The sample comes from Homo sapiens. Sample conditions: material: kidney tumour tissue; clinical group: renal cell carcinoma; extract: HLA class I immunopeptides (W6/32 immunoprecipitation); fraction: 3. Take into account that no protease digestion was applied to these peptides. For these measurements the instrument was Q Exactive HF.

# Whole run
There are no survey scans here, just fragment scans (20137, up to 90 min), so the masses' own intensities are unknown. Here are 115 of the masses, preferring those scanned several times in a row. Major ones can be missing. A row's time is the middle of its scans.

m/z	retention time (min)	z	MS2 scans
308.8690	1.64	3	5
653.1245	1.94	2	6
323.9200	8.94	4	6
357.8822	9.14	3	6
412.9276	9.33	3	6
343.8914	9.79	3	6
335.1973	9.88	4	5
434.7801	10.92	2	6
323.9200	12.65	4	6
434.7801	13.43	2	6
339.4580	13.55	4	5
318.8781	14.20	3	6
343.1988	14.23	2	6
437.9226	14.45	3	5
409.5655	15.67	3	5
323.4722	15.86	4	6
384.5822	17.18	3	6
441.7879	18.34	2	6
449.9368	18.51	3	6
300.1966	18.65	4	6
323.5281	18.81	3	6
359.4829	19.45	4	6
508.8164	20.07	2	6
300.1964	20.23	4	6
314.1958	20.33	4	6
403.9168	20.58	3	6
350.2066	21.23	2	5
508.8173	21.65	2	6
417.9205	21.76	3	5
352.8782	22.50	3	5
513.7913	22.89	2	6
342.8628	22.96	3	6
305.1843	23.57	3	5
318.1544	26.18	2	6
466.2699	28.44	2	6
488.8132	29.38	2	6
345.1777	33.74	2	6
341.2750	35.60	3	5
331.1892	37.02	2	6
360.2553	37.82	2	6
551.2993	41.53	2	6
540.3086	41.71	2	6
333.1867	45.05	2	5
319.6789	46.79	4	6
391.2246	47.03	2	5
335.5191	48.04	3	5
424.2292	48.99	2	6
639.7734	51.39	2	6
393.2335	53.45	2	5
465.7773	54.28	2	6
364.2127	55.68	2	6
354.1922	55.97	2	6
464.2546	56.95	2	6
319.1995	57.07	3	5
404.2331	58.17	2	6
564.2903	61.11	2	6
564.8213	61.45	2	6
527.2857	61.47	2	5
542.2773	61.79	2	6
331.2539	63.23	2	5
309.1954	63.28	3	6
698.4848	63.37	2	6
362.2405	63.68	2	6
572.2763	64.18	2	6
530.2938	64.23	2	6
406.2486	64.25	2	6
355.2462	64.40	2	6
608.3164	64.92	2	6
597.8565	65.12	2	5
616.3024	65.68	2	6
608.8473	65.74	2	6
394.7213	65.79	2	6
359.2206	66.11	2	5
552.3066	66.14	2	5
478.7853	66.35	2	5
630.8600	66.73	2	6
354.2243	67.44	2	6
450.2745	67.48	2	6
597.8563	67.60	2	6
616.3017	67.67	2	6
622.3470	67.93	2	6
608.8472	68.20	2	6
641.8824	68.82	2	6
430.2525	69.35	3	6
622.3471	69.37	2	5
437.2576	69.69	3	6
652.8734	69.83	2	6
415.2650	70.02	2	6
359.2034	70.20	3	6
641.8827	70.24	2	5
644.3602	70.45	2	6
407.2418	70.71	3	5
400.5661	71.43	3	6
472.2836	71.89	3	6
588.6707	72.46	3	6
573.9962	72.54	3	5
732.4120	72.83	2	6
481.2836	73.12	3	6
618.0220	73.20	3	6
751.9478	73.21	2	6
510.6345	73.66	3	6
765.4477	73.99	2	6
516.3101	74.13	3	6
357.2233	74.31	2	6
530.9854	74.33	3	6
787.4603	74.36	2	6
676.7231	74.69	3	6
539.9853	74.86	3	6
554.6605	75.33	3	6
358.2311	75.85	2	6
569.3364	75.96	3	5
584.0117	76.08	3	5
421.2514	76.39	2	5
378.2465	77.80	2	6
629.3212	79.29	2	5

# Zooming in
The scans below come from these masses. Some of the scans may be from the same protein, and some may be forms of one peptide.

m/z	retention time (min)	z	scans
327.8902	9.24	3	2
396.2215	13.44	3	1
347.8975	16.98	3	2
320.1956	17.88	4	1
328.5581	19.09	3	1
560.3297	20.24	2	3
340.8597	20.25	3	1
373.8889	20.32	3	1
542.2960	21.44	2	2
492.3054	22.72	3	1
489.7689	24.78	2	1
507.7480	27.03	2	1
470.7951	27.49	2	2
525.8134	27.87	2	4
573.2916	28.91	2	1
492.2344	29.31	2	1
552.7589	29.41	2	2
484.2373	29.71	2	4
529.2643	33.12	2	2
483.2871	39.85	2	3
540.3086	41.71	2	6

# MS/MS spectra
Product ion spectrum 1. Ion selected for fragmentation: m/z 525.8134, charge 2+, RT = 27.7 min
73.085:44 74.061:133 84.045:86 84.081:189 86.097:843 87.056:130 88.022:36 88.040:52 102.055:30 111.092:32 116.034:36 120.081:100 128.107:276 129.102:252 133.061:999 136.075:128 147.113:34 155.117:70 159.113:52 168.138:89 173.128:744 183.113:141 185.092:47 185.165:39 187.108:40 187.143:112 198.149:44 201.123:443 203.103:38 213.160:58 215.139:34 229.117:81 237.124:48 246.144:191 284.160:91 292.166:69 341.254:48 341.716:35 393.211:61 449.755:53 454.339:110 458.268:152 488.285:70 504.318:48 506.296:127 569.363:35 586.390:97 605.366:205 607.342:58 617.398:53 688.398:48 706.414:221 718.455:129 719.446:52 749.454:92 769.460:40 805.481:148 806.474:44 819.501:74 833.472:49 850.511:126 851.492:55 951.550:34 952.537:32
Marked peaks: 133.061 = y1 +N; 246.144 = y2 +I; 586.390 = y5 +KLV; 749.454 = y6 +Y; 951.550 = y8 +TT; 201.123 = b2 +VT; 706.414 = b6; 805.481 = b7 +V; 116.034 = y1-NH3; 229.117 = y2-NH3; 569.363 = y5-NH3; 833.472 = y7-NH3; 183.113 = b2-H2O; 284.160 = b3-H2O; 688.398 = b6-H2O; 173.128 = a2; 185.092 = internal TT-H2O; 185.165 = internal LV-CO; 203.103 = internal TT; 213.160 = internal LV; 292.166 = internal YK; 341.254 = internal KLV; 393.211 = internal TYK; 454.339 = internal KLVI; 504.318 = internal YKLV; 506.296 = internal TYKL; 74.061 = immonium T; 84.081 = immonium K-NH3; 86.097 = immonium L/I; 87.056 = immonium N; 136.075 = immonium Y
Interpretation: VTTYKLVIN
Assignment confidence: almost certain, 99%
Also possible: none in contention

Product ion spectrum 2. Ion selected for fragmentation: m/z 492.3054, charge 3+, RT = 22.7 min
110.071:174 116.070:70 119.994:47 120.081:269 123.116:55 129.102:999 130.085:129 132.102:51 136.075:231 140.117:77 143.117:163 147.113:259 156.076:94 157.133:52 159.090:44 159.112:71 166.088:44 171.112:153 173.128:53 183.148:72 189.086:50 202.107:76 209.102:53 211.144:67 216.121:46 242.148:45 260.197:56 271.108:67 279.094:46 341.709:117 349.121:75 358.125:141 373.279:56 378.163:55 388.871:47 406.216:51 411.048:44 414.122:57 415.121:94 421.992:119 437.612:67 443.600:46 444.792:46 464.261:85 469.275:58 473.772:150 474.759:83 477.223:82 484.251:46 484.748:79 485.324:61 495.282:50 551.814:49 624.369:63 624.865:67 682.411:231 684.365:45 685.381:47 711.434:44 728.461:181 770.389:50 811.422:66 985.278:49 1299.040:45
Marked peaks: 147.113 = y1 +K; 260.197 = y2 +L; 373.279 = y3 +I; 728.461 = y6 +NQI; 485.324 = y8^2 +LK; 624.369 = y10^2 +YD; 551.814 = b9^2; 129.102 = y1-H2O; 130.085 = y1-NH3; 711.434 = y6-NH3; 211.144 = b2-NH3; 136.075 = immonium Y; 624.865 = y10^2 iso1
Interpretation: KVYDLKNQIILK
Assignment confidence: almost certain, 99%
Also possible: none in contention

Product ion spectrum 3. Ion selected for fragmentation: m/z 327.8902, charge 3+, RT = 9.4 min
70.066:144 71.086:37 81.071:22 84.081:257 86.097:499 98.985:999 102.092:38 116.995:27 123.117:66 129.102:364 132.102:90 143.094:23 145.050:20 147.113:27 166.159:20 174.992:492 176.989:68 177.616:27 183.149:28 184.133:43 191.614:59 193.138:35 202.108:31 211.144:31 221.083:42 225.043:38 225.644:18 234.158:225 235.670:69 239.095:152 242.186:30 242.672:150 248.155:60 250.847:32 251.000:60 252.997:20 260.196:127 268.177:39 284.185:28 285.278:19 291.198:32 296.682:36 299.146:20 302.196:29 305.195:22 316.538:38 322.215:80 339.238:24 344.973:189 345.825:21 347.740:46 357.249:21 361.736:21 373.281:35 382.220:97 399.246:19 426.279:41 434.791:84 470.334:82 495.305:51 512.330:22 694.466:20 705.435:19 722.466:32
Marked peaks: 132.102 = y1 +L; 260.196 = y2 +K; 373.281 = y3 +L; 470.334 = y4 +P; 235.670 = y4^2; 399.246 = b3 +KRN; 512.330 = b4 +L; 305.195 = b5^2 +P; 722.466 = b6 +L; 361.736 = b6^2; 242.186 = y2-H2O; 268.177 = b2-NH3; 382.220 = b3-NH3; 191.614 = b3-NH3^2; 495.305 = b4-NH3; 248.155 = b4-NH3^2; 296.682 = b5-NH3^2; 705.435 = b6-NH3; 322.215 = precursor-NH3^3; 339.238 = internal PLK; 70.066 = immonium P; 84.081 = immonium K-NH3; 86.097 = immonium L/I
Interpretation: KRNLPLKL
Assignment confidence: almost certain, 99%
Also possible: none in contention

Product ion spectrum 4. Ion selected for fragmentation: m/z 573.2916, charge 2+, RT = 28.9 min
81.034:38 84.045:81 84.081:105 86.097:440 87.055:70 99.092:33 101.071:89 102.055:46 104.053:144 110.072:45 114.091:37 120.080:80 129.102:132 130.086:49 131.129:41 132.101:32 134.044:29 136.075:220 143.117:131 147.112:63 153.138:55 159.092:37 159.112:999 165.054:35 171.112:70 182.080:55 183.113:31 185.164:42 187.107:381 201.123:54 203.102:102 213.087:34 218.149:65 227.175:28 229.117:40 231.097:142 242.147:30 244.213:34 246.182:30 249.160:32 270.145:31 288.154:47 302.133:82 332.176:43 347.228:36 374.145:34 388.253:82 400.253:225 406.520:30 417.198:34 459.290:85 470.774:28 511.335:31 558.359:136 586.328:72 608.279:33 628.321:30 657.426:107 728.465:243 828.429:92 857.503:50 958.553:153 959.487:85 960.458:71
Marked peaks: 147.112 = y1 +K; 246.182 = y2 +V; 400.253 = y4 +PG; 586.328 = y5 +W; 828.429 = y7 +NQ; 959.487 = y8 +M; 187.107 = b2 +SV; 129.102 = y1-H2O; 130.086 = y1-NH3; 159.112 = a2; 374.145 = internal MNQ; 84.045 = immonium Q-NH3; 84.081 = immonium K-NH3; 87.055 = immonium N; 101.071 = immonium Q; 104.053 = immonium M; 159.092 = immonium W
Interpretation: SVMNQWPGVK
Assignment confidence: almost certain, 98%
Also possible: none in contention

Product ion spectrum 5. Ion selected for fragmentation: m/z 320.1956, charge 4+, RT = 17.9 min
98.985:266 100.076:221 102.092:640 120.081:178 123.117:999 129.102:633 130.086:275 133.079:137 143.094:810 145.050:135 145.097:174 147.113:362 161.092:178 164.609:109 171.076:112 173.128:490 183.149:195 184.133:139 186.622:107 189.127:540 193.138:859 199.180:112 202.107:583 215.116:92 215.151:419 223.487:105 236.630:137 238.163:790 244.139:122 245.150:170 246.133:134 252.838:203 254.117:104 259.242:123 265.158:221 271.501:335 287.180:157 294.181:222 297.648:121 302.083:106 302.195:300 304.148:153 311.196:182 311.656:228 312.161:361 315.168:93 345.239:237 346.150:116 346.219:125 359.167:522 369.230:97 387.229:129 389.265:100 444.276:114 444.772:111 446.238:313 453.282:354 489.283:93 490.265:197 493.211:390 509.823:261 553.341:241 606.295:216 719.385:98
Marked peaks: 147.113 = y1 +K; 294.181 = y2 +F; 453.282 = y7^2; 509.823 = y8^2 +I; 553.341 = y9^2 +S; 369.230 = y9^3; 129.102 = y1-H2O; 130.086 = y1-NH3; 444.276 = y7-H2O^2; 444.772 = y7-NH3^2; 145.097 = a2; 120.081 = immonium F
Interpretation: ATSIDRLKVFK
Assignment confidence: highly likely, 90%
Also possible: none in contention

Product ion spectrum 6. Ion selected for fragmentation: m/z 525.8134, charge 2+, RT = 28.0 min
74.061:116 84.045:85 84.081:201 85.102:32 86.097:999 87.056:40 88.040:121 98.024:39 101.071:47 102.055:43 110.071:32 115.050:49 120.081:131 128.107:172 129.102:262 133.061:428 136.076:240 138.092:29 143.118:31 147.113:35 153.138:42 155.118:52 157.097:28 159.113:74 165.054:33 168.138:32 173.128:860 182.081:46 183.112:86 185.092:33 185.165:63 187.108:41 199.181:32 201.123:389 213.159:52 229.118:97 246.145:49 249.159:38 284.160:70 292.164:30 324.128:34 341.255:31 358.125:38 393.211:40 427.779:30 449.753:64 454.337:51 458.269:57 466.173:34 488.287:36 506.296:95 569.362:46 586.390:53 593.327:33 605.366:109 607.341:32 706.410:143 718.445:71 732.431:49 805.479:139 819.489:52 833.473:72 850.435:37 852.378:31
Same precursor as scan 1 and at about the same time. Shared peaks include scan 1's b2, b6, b7, y1, y2 and y5.
Marked peaks: 133.061 = y1 +N; 246.145 = y2 +I; 586.390 = y5 +KLV; 201.123 = b2 +VT; 593.327 = b5 +TYK; 706.410 = b6 +L; 805.479 = b7 +V; 115.050 = y1-H2O; 229.118 = y2-NH3; 569.362 = y5-NH3; 732.431 = y6-NH3; 833.473 = y7-NH3; 183.112 = b2-H2O; 284.160 = b3-H2O; 173.128 = a2; 185.165 = internal LV-CO; 213.159 = internal LV; 292.164 = internal YK; 341.255 = internal KLV; 393.211 = internal TYK; 454.337 = internal KLVI; 506.296 = internal TYKL; 74.061 = immonium T; 84.081 = immonium K-NH3; 86.097 = immonium L/I; 87.056 = immonium N; 136.076 = immonium Y
Interpretation: VTTYKLVIN
Assignment confidence: almost certain, 99%
Also possible: none in contention

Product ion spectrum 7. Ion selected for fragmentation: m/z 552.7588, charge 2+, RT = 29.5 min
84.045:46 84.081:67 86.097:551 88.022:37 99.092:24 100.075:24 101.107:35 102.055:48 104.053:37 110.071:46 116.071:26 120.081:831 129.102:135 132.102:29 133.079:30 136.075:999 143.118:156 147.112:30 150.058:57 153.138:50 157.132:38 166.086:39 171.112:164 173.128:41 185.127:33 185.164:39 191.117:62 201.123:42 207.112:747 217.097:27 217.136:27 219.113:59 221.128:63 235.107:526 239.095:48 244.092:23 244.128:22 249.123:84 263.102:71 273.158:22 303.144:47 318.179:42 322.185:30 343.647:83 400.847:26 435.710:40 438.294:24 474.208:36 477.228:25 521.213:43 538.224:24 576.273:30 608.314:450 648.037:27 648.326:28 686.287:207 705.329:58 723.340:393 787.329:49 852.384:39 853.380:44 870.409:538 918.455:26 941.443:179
Marked peaks: 166.086 = y1 +F; 303.144 = y2 +H; 474.208 = y4 +GN; 686.287 = y6 +PD; 343.647 = y6^2; 787.329 = y7 +T; 171.112 = b2 +VA; 318.179 = b3 +F; 143.118 = a2; 110.071 = immonium H; 120.081 = immonium F
Interpretation: VAFTPDGNHF
Assignment confidence: almost certain, 98%
Also possible: none in contention

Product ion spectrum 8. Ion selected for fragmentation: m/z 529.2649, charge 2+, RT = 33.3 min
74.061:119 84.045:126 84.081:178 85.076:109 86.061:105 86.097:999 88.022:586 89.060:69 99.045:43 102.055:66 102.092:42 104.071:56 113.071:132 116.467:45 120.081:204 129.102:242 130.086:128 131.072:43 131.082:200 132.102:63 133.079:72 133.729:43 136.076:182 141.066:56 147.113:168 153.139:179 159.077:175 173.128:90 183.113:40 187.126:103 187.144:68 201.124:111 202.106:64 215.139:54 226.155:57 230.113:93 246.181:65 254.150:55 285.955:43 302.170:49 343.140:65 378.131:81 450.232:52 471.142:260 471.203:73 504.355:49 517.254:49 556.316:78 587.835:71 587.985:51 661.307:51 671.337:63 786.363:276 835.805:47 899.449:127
Marked peaks: 147.113 = y1 +K; 246.181 = y2 +V; 556.316 = y4 +FY; 671.337 = y5 +D; 786.363 = y6 +D; 899.449 = y7 +L; 450.232 = y7^2; 159.077 = b2 +GT; 129.102 = y1-H2O; 130.086 = y1-NH3; 141.066 = b2-H2O; 254.150 = b3-H2O; 131.082 = a2; 187.144 = internal TL-CO; 215.139 = internal TL; 378.131 = internal DDF; 74.061 = immonium T; 84.081 = immonium K-NH3; 86.097 = immonium L/I; 120.081 = immonium F; 136.076 = immonium Y
Interpretation: GTLDDFYVK
Assignment confidence: almost certain, 99%
Also possible: none in contention

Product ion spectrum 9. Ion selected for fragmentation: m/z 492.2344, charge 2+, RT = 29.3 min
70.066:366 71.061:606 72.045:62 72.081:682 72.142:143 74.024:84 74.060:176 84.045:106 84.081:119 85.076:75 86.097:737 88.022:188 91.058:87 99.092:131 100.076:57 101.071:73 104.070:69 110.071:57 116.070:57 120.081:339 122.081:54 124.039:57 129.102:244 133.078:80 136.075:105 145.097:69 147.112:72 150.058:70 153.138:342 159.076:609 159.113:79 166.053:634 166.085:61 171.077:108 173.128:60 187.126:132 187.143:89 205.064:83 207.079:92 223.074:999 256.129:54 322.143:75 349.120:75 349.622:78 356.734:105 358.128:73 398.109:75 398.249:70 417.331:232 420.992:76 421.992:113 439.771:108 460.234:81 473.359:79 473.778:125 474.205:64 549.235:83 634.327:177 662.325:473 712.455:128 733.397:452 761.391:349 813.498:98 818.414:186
Marked peaks: 166.053 = y1 +M(ox); 223.074 = y2 +G; 322.143 = y3 +V; 549.235 = b5; 662.325 = b6 +L; 761.391 = b7 +V; 818.414 = b8 +G; 159.076 = y2-CH4SO; 205.064 = y2-H2O; 474.205 = b4-H2O; 634.327 = a6; 733.397 = a7; 460.234 = precursor-CH4SO^2; 72.081 = immonium V; 86.097 = immonium L/I; 136.075 = immonium Y
Interpretation: GRYDGLVGM(ox)
Assignment confidence: almost certain, 98%
Also possible: none in contention

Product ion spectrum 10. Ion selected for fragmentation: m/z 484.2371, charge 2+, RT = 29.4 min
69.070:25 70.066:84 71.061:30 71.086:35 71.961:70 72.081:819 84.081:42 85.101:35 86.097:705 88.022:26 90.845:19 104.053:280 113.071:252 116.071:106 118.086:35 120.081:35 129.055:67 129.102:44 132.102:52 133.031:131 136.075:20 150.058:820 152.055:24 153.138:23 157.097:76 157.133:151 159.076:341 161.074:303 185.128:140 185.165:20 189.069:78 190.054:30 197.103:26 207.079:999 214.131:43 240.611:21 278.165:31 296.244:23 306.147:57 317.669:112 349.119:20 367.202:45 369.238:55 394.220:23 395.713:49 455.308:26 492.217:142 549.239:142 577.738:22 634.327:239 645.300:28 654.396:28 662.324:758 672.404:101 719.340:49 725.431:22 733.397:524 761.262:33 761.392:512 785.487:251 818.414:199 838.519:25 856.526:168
Compared with scan 9, the neutral mass is about 15.99 Da lighter. Recurring here: that scan's b5, b6, b7 and b8. Shifted by that mass: that scan's y1 to 150.058, y2 to 207.079, y3 to 306.147.
Marked peaks: 150.058 = y1 +M; 207.079 = y2 +G; 306.147 = y3 +V; 214.131 = b2 +GR; 492.217 = b4 +YD; 549.239 = b5 +G; 662.324 = b6 +L; 761.392 = b7 +V; 818.414 = b8 +G; 189.069 = y2-H2O; 197.103 = b2-NH3; 645.300 = b6-NH3; 634.327 = a6; 733.397 = a7; 129.102 = internal VG-CO; 157.097 = internal VG; 72.081 = immonium V; 86.097 = immonium L/I; 104.053 = immonium M; 136.075 = immonium Y
Interpretation: GRYDGLVGM
Assignment confidence: almost certain, 99%
Also possible: none in contention

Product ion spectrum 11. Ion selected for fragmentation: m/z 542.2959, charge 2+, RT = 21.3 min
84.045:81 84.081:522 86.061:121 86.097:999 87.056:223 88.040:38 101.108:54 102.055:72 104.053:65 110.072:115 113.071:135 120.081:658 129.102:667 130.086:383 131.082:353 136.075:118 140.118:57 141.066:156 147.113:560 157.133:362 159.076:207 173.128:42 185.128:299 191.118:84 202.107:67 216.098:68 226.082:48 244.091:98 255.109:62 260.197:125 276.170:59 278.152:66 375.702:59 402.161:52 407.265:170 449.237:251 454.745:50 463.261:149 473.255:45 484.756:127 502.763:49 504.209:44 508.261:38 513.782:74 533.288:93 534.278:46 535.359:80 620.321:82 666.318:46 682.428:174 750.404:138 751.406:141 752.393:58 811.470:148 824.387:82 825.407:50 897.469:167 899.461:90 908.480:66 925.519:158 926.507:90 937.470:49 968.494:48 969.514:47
Marked peaks: 147.113 = y1 +K; 260.197 = y2 +L; 407.265 = y3 +F; 535.359 = y4 +K; 682.428 = y5 +F; 811.470 = y6 +E; 925.519 = y7 +N; 463.261 = y7^2; 513.782 = y8^2 +T; 159.076 = b2 +GT; 402.161 = b4 +NE; 824.387 = b7 +FKF; 937.470 = b8 +L; 129.102 = y1-H2O; 130.086 = y1-NH3; 908.480 = y7-NH3; 454.745 = y7-NH3^2; 141.066 = b2-H2O; 255.109 = b3-H2O; 131.082 = a2; 533.288 = precursor-H2O^2; 216.098 = internal TN; 226.082 = internal NE-H2O; 244.091 = internal NE; 276.170 = internal FK; 84.045 = immonium E-H2O; 84.081 = immonium K-NH3; 86.097 = immonium L/I; 87.056 = immonium N; 101.108 = immonium K; 102.055 = immonium E; 120.081 = immonium F
Interpretation: GTNEFKFLK
Assignment confidence: almost certain, 99%
Also possible: none in contention

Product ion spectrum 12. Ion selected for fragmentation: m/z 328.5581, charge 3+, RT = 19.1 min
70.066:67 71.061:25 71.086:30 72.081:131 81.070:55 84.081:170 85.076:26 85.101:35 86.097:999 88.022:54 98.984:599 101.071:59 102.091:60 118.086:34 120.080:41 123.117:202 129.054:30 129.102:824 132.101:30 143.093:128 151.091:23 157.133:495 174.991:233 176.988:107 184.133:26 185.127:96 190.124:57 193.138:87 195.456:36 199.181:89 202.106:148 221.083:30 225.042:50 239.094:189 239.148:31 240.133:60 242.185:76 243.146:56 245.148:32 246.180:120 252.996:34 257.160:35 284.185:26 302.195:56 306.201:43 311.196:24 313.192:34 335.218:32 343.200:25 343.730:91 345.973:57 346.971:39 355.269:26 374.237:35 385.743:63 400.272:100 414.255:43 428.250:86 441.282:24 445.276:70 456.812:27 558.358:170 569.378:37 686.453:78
Marked peaks: 118.086 = y1 +V; 246.180 = y2 +K; 374.237 = y3 +Q; 445.276 = y4 +A; 558.358 = y5 +L; 686.453 = y6 +K; 343.730 = y6^2; 400.272 = y7^2 +L; 456.812 = y8^2 +L; 185.127 = b2 +AL; 428.250 = y4-NH3; 335.218 = y6-NH3^2; 157.133 = a2; 355.269 = internal LLK; 441.282 = internal KLAQ; 72.081 = immonium V; 84.081 = immonium K-NH3; 86.097 = immonium L/I; 101.071 = immonium Q
Interpretation: ALLKLAQKV
Assignment confidence: almost certain, 99%
Also possible: none in contention

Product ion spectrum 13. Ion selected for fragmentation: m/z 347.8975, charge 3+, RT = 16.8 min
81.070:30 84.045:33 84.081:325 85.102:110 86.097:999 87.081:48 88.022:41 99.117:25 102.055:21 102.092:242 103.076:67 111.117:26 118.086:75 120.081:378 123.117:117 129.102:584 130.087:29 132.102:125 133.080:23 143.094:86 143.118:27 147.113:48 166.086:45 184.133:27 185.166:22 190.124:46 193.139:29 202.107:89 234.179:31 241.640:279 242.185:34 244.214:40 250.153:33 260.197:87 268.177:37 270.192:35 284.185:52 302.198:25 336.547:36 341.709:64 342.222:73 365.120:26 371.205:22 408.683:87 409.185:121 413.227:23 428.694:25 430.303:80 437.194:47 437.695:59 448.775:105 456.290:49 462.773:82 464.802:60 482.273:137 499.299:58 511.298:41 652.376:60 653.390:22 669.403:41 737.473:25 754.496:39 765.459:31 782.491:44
Marked peaks: 132.102 = y1 +I; 260.197 = y2 +K; 430.303 = y4 +GL; 129.102 = b2^2 +KK; 499.299 = b4 +NQ; 250.153 = b4^2; 669.403 = b6 +IG; 782.491 = b7 +L; 242.185 = y2-H2O; 482.273 = b4-NH3; 241.640 = b4-NH3^2; 652.376 = b6-NH3; 765.459 = b7-NH3; 754.496 = a7; 342.222 = precursor-NH3^3; 371.205 = internal KNQ; 84.045 = immonium Q-NH3; 84.081 = immonium K-NH3; 86.097 = immonium L/I
Interpretation: KKNQIGLKI
Assignment confidence: almost certain, 99%
Also possible: none in contention

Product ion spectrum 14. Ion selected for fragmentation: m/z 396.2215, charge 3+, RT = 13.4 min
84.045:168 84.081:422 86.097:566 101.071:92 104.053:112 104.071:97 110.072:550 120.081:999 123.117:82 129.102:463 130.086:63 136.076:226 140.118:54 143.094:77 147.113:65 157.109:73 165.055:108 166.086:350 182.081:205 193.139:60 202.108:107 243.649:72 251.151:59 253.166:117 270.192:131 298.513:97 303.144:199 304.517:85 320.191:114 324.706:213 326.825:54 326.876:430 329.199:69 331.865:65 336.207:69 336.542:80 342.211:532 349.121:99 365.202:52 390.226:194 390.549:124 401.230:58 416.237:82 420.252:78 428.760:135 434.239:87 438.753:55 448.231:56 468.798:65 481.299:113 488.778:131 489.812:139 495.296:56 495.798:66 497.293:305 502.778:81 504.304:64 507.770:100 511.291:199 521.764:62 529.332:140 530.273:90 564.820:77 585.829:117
Marked peaks: 166.086 = y1 +F; 303.144 = y2 +H; 416.237 = y3 +L; 530.273 = y4 +N; 270.192 = b2 +LR; 401.230 = b3 +M; 529.332 = b4 +K; 329.199 = b5^2 +Q; 511.291 = b8^2 +NLH; 253.166 = b2-NH3; 320.191 = b5-H2O^2; 434.239 = b7-NH3^2; 502.778 = b8-NH3^2; 390.226 = precursor-H2O^3; 390.549 = precursor-NH3^3; 251.151 = internal LH; 84.045 = immonium Q-NH3; 84.081 = immonium K-NH3; 86.097 = immonium L/I; 101.071 = immonium Q; 104.053 = immonium M; 110.072 = immonium H; 120.081 = immonium F
Interpretation: LRMKQNLHF
Assignment confidence: almost certain, 99%
Also possible: none in contention

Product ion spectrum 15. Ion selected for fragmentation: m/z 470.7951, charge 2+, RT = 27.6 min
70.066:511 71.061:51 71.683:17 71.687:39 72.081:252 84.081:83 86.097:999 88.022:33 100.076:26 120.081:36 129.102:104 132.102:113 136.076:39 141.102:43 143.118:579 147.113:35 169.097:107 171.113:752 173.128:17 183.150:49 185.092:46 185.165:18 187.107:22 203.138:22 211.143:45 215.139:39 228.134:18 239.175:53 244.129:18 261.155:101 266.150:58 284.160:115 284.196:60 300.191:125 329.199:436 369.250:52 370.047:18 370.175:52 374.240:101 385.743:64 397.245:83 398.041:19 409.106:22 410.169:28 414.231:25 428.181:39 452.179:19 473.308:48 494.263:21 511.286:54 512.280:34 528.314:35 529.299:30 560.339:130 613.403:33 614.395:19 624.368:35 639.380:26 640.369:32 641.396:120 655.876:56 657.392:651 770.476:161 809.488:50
Marked peaks: 132.102 = y1 +L; 203.138 = y2 +A; 300.191 = y3 +P; 770.476 = y8; 385.743 = y8^2; 171.113 = b2 +VA; 228.134 = b3 +G; 641.396 = b7; 809.488 = b9 +PA; 624.368 = b7-NH3; 143.118 = a2; 613.403 = a7; 141.102 = internal PA-CO; 169.097 = internal PA; 70.066 = immonium P; 72.081 = immonium V; 84.081 = immonium K-NH3; 86.097 = immonium L/I
Interpretation: VAGSKVVPAL
Assignment confidence: highly likely, 95%
Also possible: none in contention

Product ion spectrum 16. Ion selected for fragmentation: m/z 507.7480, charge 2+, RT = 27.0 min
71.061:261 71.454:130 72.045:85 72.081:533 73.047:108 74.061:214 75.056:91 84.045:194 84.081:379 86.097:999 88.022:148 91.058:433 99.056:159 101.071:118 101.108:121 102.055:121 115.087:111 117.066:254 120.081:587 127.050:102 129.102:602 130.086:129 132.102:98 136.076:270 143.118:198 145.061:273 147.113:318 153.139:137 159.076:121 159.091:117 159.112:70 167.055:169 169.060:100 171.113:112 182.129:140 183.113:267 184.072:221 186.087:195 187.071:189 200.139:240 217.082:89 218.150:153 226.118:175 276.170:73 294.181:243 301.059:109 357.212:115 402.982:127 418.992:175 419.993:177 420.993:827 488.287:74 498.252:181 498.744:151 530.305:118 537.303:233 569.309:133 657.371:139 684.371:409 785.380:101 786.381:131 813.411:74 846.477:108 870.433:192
Marked peaks: 147.113 = y1 +K; 294.181 = y2 +F; 537.303 = y5 +GSV; 684.371 = y6 +F; 813.411 = y7 +E; 870.433 = y8 +G; 145.061 = b2 +GS; 129.102 = y1-H2O; 130.086 = y1-NH3; 276.170 = y2-H2O; 127.050 = b2-H2O; 184.072 = b3-H2O; 117.066 = a2; 498.744 = precursor-H2O^2; 72.081 = immonium V; 84.045 = immonium E-H2O; 84.081 = immonium K-NH3; 101.108 = immonium K; 102.055 = immonium E; 120.081 = immonium F
Interpretation: GSGEFGSVFK
Assignment confidence: almost certain, 99%
Also possible: none in contention

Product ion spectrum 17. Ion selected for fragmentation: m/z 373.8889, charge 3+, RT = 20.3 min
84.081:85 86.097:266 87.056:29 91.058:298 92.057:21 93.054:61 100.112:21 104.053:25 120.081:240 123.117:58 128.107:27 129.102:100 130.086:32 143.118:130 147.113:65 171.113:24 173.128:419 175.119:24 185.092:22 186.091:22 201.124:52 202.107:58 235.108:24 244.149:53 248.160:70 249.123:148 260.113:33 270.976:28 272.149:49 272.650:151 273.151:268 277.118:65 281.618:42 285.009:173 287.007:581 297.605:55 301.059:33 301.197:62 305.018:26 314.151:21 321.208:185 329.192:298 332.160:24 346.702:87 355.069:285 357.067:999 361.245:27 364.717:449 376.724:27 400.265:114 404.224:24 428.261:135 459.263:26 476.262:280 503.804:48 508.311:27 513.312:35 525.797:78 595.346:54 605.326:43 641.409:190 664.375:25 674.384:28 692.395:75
Marked peaks: 147.113 = y1 +K; 248.160 = y2 +T; 361.245 = y3 +L; 508.311 = y4 +F; 595.346 = y5 +S; 692.395 = y6 +P; 346.702 = y6^2; 329.192 = b3 +RTA; 428.261 = b4 +V; 129.102 = y1-H2O; 130.086 = y1-NH3; 674.384 = y6-H2O; 301.197 = a3; 400.265 = a4; 84.081 = immonium K-NH3; 86.097 = immonium L/I; 120.081 = immonium F
Interpretation: RTAVPSFLTK
Assignment confidence: almost certain, 99%
Also possible: none in contention

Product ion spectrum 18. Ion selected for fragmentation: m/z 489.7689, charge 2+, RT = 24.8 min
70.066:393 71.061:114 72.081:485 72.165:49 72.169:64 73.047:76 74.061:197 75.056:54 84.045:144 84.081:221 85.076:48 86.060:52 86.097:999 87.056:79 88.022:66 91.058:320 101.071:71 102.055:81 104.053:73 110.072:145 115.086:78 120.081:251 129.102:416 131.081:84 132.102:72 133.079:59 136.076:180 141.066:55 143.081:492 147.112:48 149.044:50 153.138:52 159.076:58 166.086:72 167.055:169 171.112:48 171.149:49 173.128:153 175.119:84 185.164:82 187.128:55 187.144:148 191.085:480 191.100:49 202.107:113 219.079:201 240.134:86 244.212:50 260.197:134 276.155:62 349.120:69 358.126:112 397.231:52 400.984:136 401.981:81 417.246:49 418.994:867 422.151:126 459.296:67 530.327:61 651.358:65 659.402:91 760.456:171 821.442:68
Marked peaks: 132.102 = y1 +I; 260.197 = y2 +K; 459.296 = y4 +AQ; 659.402 = y6 +SL; 760.456 = y7 +T; 219.079 = b2 +SM; 191.085 = a2; 74.061 = immonium T; 84.045 = immonium Q-NH3; 84.081 = immonium K-NH3; 86.097 = immonium L/I; 101.071 = immonium Q; 104.053 = immonium M
Interpretation: SMTSLAQKI
Assignment confidence: highly likely, 95%
Also possible: none in contention

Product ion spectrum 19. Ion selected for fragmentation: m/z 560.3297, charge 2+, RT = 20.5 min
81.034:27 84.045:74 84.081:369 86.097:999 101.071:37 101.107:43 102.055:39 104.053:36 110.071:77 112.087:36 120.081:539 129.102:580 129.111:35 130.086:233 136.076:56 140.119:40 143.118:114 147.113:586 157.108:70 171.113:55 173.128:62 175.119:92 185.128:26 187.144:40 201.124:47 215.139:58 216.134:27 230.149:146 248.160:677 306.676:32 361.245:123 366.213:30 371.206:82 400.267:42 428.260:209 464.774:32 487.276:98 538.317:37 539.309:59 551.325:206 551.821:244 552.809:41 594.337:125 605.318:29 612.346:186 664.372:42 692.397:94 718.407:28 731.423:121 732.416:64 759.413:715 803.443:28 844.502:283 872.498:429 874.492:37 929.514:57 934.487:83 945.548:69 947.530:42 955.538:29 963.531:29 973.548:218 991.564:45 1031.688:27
The same neutral mass as scan 17, in a different charge state and at about the same time. Recurring here: scan 17's b4, y1, y2, y3 and y6.
Marked peaks: 147.113 = y1 +K; 248.160 = y2 +T; 361.245 = y3 +L; 692.397 = y6 +PSF; 428.260 = b4; 612.346 = b6 +PS; 306.676 = b6^2; 759.413 = b7 +F; 872.498 = b8 +L; 973.548 = b9 +T; 487.276 = b9^2; 129.102 = y1-H2O; 130.086 = y1-NH3; 230.149 = y2-H2O; 945.548 = y9-H2O; 594.337 = b6-H2O; 371.206 = b7-H2O^2; 955.538 = b9-H2O; 129.111 = a1; 400.267 = a4; 731.423 = a7; 844.502 = a8; 551.325 = precursor-H2O^2; 551.821 = precursor-NH3^2; 143.118 = internal AV-CO; 171.113 = internal AV; 187.144 = internal LT-CO; 215.139 = internal LT; 84.081 = immonium K-NH3; 86.097 = immonium L/I; 101.107 = immonium K; 112.087 = immonium R-NH3; 120.081 = immonium F
Interpretation: RTAVPSFLTK
Assignment confidence: almost certain, 98%
Also possible: none in contention

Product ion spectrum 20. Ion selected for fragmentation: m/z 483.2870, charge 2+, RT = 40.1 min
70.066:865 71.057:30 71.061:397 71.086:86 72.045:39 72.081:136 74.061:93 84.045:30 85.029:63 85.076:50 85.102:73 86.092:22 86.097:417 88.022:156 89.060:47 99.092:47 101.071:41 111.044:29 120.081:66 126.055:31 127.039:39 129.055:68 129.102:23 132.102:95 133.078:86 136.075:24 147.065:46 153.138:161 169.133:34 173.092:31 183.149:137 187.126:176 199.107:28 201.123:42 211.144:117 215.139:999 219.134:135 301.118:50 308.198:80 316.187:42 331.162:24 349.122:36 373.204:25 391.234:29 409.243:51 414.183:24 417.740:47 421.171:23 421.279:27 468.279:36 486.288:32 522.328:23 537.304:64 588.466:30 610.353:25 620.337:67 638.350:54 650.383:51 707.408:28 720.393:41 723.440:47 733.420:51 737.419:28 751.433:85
Marked peaks: 215.139 = y2 +PV; 316.187 = y3 +T; 211.144 = b2 +IP; 308.198 = b3 +P; 421.279 = b4 +L; 522.328 = b5 +T; 650.383 = b6 +Q; 751.433 = b7 +T; 737.419 = y7-H2O; 733.420 = b7-H2O; 183.149 = a2; 723.440 = a7; 199.107 = internal TP; 331.162 = internal TQT; 409.243 = internal PPLT; 537.304 = internal PPLTQ; 638.350 = internal PPLTQT; 70.066 = immonium P; 72.081 = immonium V; 74.061 = immonium T; 84.045 = immonium Q-NH3; 86.097 = immonium L/I; 101.071 = immonium Q
Interpretation: IPPLTQTPV
Assignment confidence: highly likely, 95%
Also possible: none in contention

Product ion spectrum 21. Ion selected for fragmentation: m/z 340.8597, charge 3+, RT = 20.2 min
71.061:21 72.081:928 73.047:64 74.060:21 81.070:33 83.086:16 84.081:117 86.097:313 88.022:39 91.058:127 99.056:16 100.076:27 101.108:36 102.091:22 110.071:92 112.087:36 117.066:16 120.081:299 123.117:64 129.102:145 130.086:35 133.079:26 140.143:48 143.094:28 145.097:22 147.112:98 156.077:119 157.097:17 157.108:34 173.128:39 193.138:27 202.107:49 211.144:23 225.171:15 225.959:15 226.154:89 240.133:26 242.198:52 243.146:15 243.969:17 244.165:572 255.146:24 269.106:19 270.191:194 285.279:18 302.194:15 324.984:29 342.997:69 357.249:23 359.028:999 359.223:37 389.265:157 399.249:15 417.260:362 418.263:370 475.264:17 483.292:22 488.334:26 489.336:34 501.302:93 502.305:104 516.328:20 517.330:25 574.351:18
Marked peaks: 156.077 = y1 +H; 255.146 = y2 +V; 359.223 = y6^2; 475.264 = y8^2 +TM; 145.097 = a2; 72.081 = immonium V; 74.060 = immonium T; 86.097 = immonium L/I; 110.071 = immonium H
Interpretation: ATMHILVVH
Assignment confidence: about even, 50%
Also possible: none in contention

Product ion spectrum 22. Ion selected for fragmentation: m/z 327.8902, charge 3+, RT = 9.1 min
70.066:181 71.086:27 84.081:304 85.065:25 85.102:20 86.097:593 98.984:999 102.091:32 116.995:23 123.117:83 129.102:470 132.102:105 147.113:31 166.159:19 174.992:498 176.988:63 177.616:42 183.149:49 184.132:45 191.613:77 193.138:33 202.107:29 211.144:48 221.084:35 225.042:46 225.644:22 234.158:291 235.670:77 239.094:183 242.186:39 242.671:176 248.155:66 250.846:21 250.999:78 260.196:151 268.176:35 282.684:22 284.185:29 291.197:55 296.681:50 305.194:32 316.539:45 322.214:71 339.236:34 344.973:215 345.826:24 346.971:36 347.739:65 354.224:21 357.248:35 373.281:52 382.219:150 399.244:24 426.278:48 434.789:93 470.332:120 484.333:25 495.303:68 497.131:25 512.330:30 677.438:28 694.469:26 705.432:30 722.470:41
The same precursor as scan 3 and at about the same time. Recurring here: that scan's b4, b5^2, b6, y1, y2, y3, y4 and y4^2.
Marked peaks: 132.102 = y1 +L; 260.196 = y2 +K; 373.281 = y3 +L; 470.332 = y4 +P; 235.670 = y4^2; 399.244 = b3 +KRN; 512.330 = b4 +L; 305.194 = b5^2 +P; 722.470 = b6 +L; 242.186 = y2-H2O; 268.176 = b2-NH3; 382.219 = b3-NH3; 191.613 = b3-NH3^2; 495.303 = b4-NH3; 248.155 = b4-NH3^2; 296.681 = b5-NH3^2; 705.432 = b6-NH3; 484.333 = a4; 694.469 = a6; 322.214 = precursor-NH3^3; 339.236 = internal PLK; 70.066 = immonium P; 84.081 = immonium K-NH3; 86.097 = immonium L/I
Interpretation: KRNLPLKL
Assignment confidence: almost certain, 99%
Also possible: none in contention

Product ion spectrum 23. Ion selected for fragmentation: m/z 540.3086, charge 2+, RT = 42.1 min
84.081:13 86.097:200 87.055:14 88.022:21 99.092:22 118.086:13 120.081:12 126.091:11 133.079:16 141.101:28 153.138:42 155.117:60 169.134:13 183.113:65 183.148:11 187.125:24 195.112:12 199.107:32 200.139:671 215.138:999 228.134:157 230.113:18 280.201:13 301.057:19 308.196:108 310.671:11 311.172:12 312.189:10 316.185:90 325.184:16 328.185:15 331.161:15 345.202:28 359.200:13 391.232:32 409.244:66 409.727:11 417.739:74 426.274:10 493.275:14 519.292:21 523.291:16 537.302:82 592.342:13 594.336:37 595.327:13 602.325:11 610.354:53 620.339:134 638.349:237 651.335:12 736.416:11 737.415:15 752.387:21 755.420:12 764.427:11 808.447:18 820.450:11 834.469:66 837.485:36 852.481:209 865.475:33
Relative to scan 20, this peptide measures about 114.04 Da heavier. The peaks in common include that scan's y2 and y3. Moved by the same mass: that scan's b2 to 325.184 (b3 here), b6 to 764.427 (b7 here), b7 to 865.475 (b8 here).
Marked peaks: 118.086 = y1 +V; 215.138 = y2 +P; 316.185 = y3 +T; 755.420 = y7; 852.481 = y8 +P; 228.134 = b2 +NI; 325.184 = b3 +P; 764.427 = b7; 865.475 = b8 +T; 737.415 = y7-H2O; 834.469 = y8-H2O; 87.055 = a1; 200.139 = a2; 837.485 = a8; 195.112 = internal PP; 199.107 = internal TP; 230.113 = internal TQ; 308.196 = internal IPP; 312.189 = internal PLT; 331.161 = internal TQT; 409.244 = internal PPLT; 537.302 = internal PPLTQ; 638.349 = internal PPLTQT; 86.097 = immonium L/I
Interpretation: NIPPLTQTPV
Assignment confidence: highly likely, 95%
Also possible: none in contention

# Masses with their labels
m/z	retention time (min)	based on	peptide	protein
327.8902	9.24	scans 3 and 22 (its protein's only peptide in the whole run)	KRNLPLKL	DHX37 (rests on one peptide)
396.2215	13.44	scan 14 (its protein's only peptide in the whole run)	LRMKQNLHF	NUP188 (rests on one peptide)
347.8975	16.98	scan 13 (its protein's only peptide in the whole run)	KKNQIGLKI	CYLD (rests on one peptide)
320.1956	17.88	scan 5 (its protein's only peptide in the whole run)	ATSIDRLKVFK	APOL3 (rests on one peptide)
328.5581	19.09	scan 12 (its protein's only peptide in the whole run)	ALLKLAQKV	C2 (rests on one peptide)
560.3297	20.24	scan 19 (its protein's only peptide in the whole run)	RTAVPSFLTK	FYTTD1 (rests on one peptide)
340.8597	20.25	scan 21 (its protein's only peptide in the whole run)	ATMHILVVH (uncertain)	INTS1, if the peptide is right (rests on one peptide)
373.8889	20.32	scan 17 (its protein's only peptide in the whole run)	RTAVPSFLTK	FYTTD1 (rests on one peptide)
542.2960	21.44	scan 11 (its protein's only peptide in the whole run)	GTNEFKFLK	PCDHB2 (or a close relative) (rests on one peptide)
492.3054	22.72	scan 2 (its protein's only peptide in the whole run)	KVYDLKNQIILK	UBE2O (rests on one peptide)
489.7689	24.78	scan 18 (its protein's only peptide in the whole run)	SMTSLAQKI	DMXL1 (rests on one peptide)
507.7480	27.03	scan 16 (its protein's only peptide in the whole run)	GSGEFGSVFK	WEE1 (rests on one peptide)
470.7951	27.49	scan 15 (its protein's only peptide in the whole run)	VAGSKVVPAL	ARHGEF11 (rests on one peptide)
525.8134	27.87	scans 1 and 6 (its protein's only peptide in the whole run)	VTTYKLVIN	spg of Streptococcus sp., a contaminant (rests on one peptide)
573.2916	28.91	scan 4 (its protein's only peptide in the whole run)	SVMNQWPGVK	IHH (or a close relative) (rests on one peptide)
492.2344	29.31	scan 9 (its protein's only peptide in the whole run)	GRYDGLVGM(ox)	HARS1 (or a close relative) (rests on one peptide)
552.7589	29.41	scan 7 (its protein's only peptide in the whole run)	VAFTPDGNHF	DCAF11 (rests on one peptide)
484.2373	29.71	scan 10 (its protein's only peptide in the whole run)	GRYDGLVGM	HARS1 (or a close relative) (rests on one peptide)
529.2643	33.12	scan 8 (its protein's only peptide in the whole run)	GTLDDFYVK	PAMR1 (rests on one peptide)
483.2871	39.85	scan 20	IPPLTQTPV	CSN2 of Bos taurus, a contaminant
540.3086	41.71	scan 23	NIPPLTQTPV	CSN2 of Bos taurus, a contaminant

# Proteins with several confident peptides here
- Scans 20 and 23: 2 peptides of Beta-casein (CSN2, P02666, Bos taurus), a common contaminant. These scans cover residues 88-97 of its 224 residues.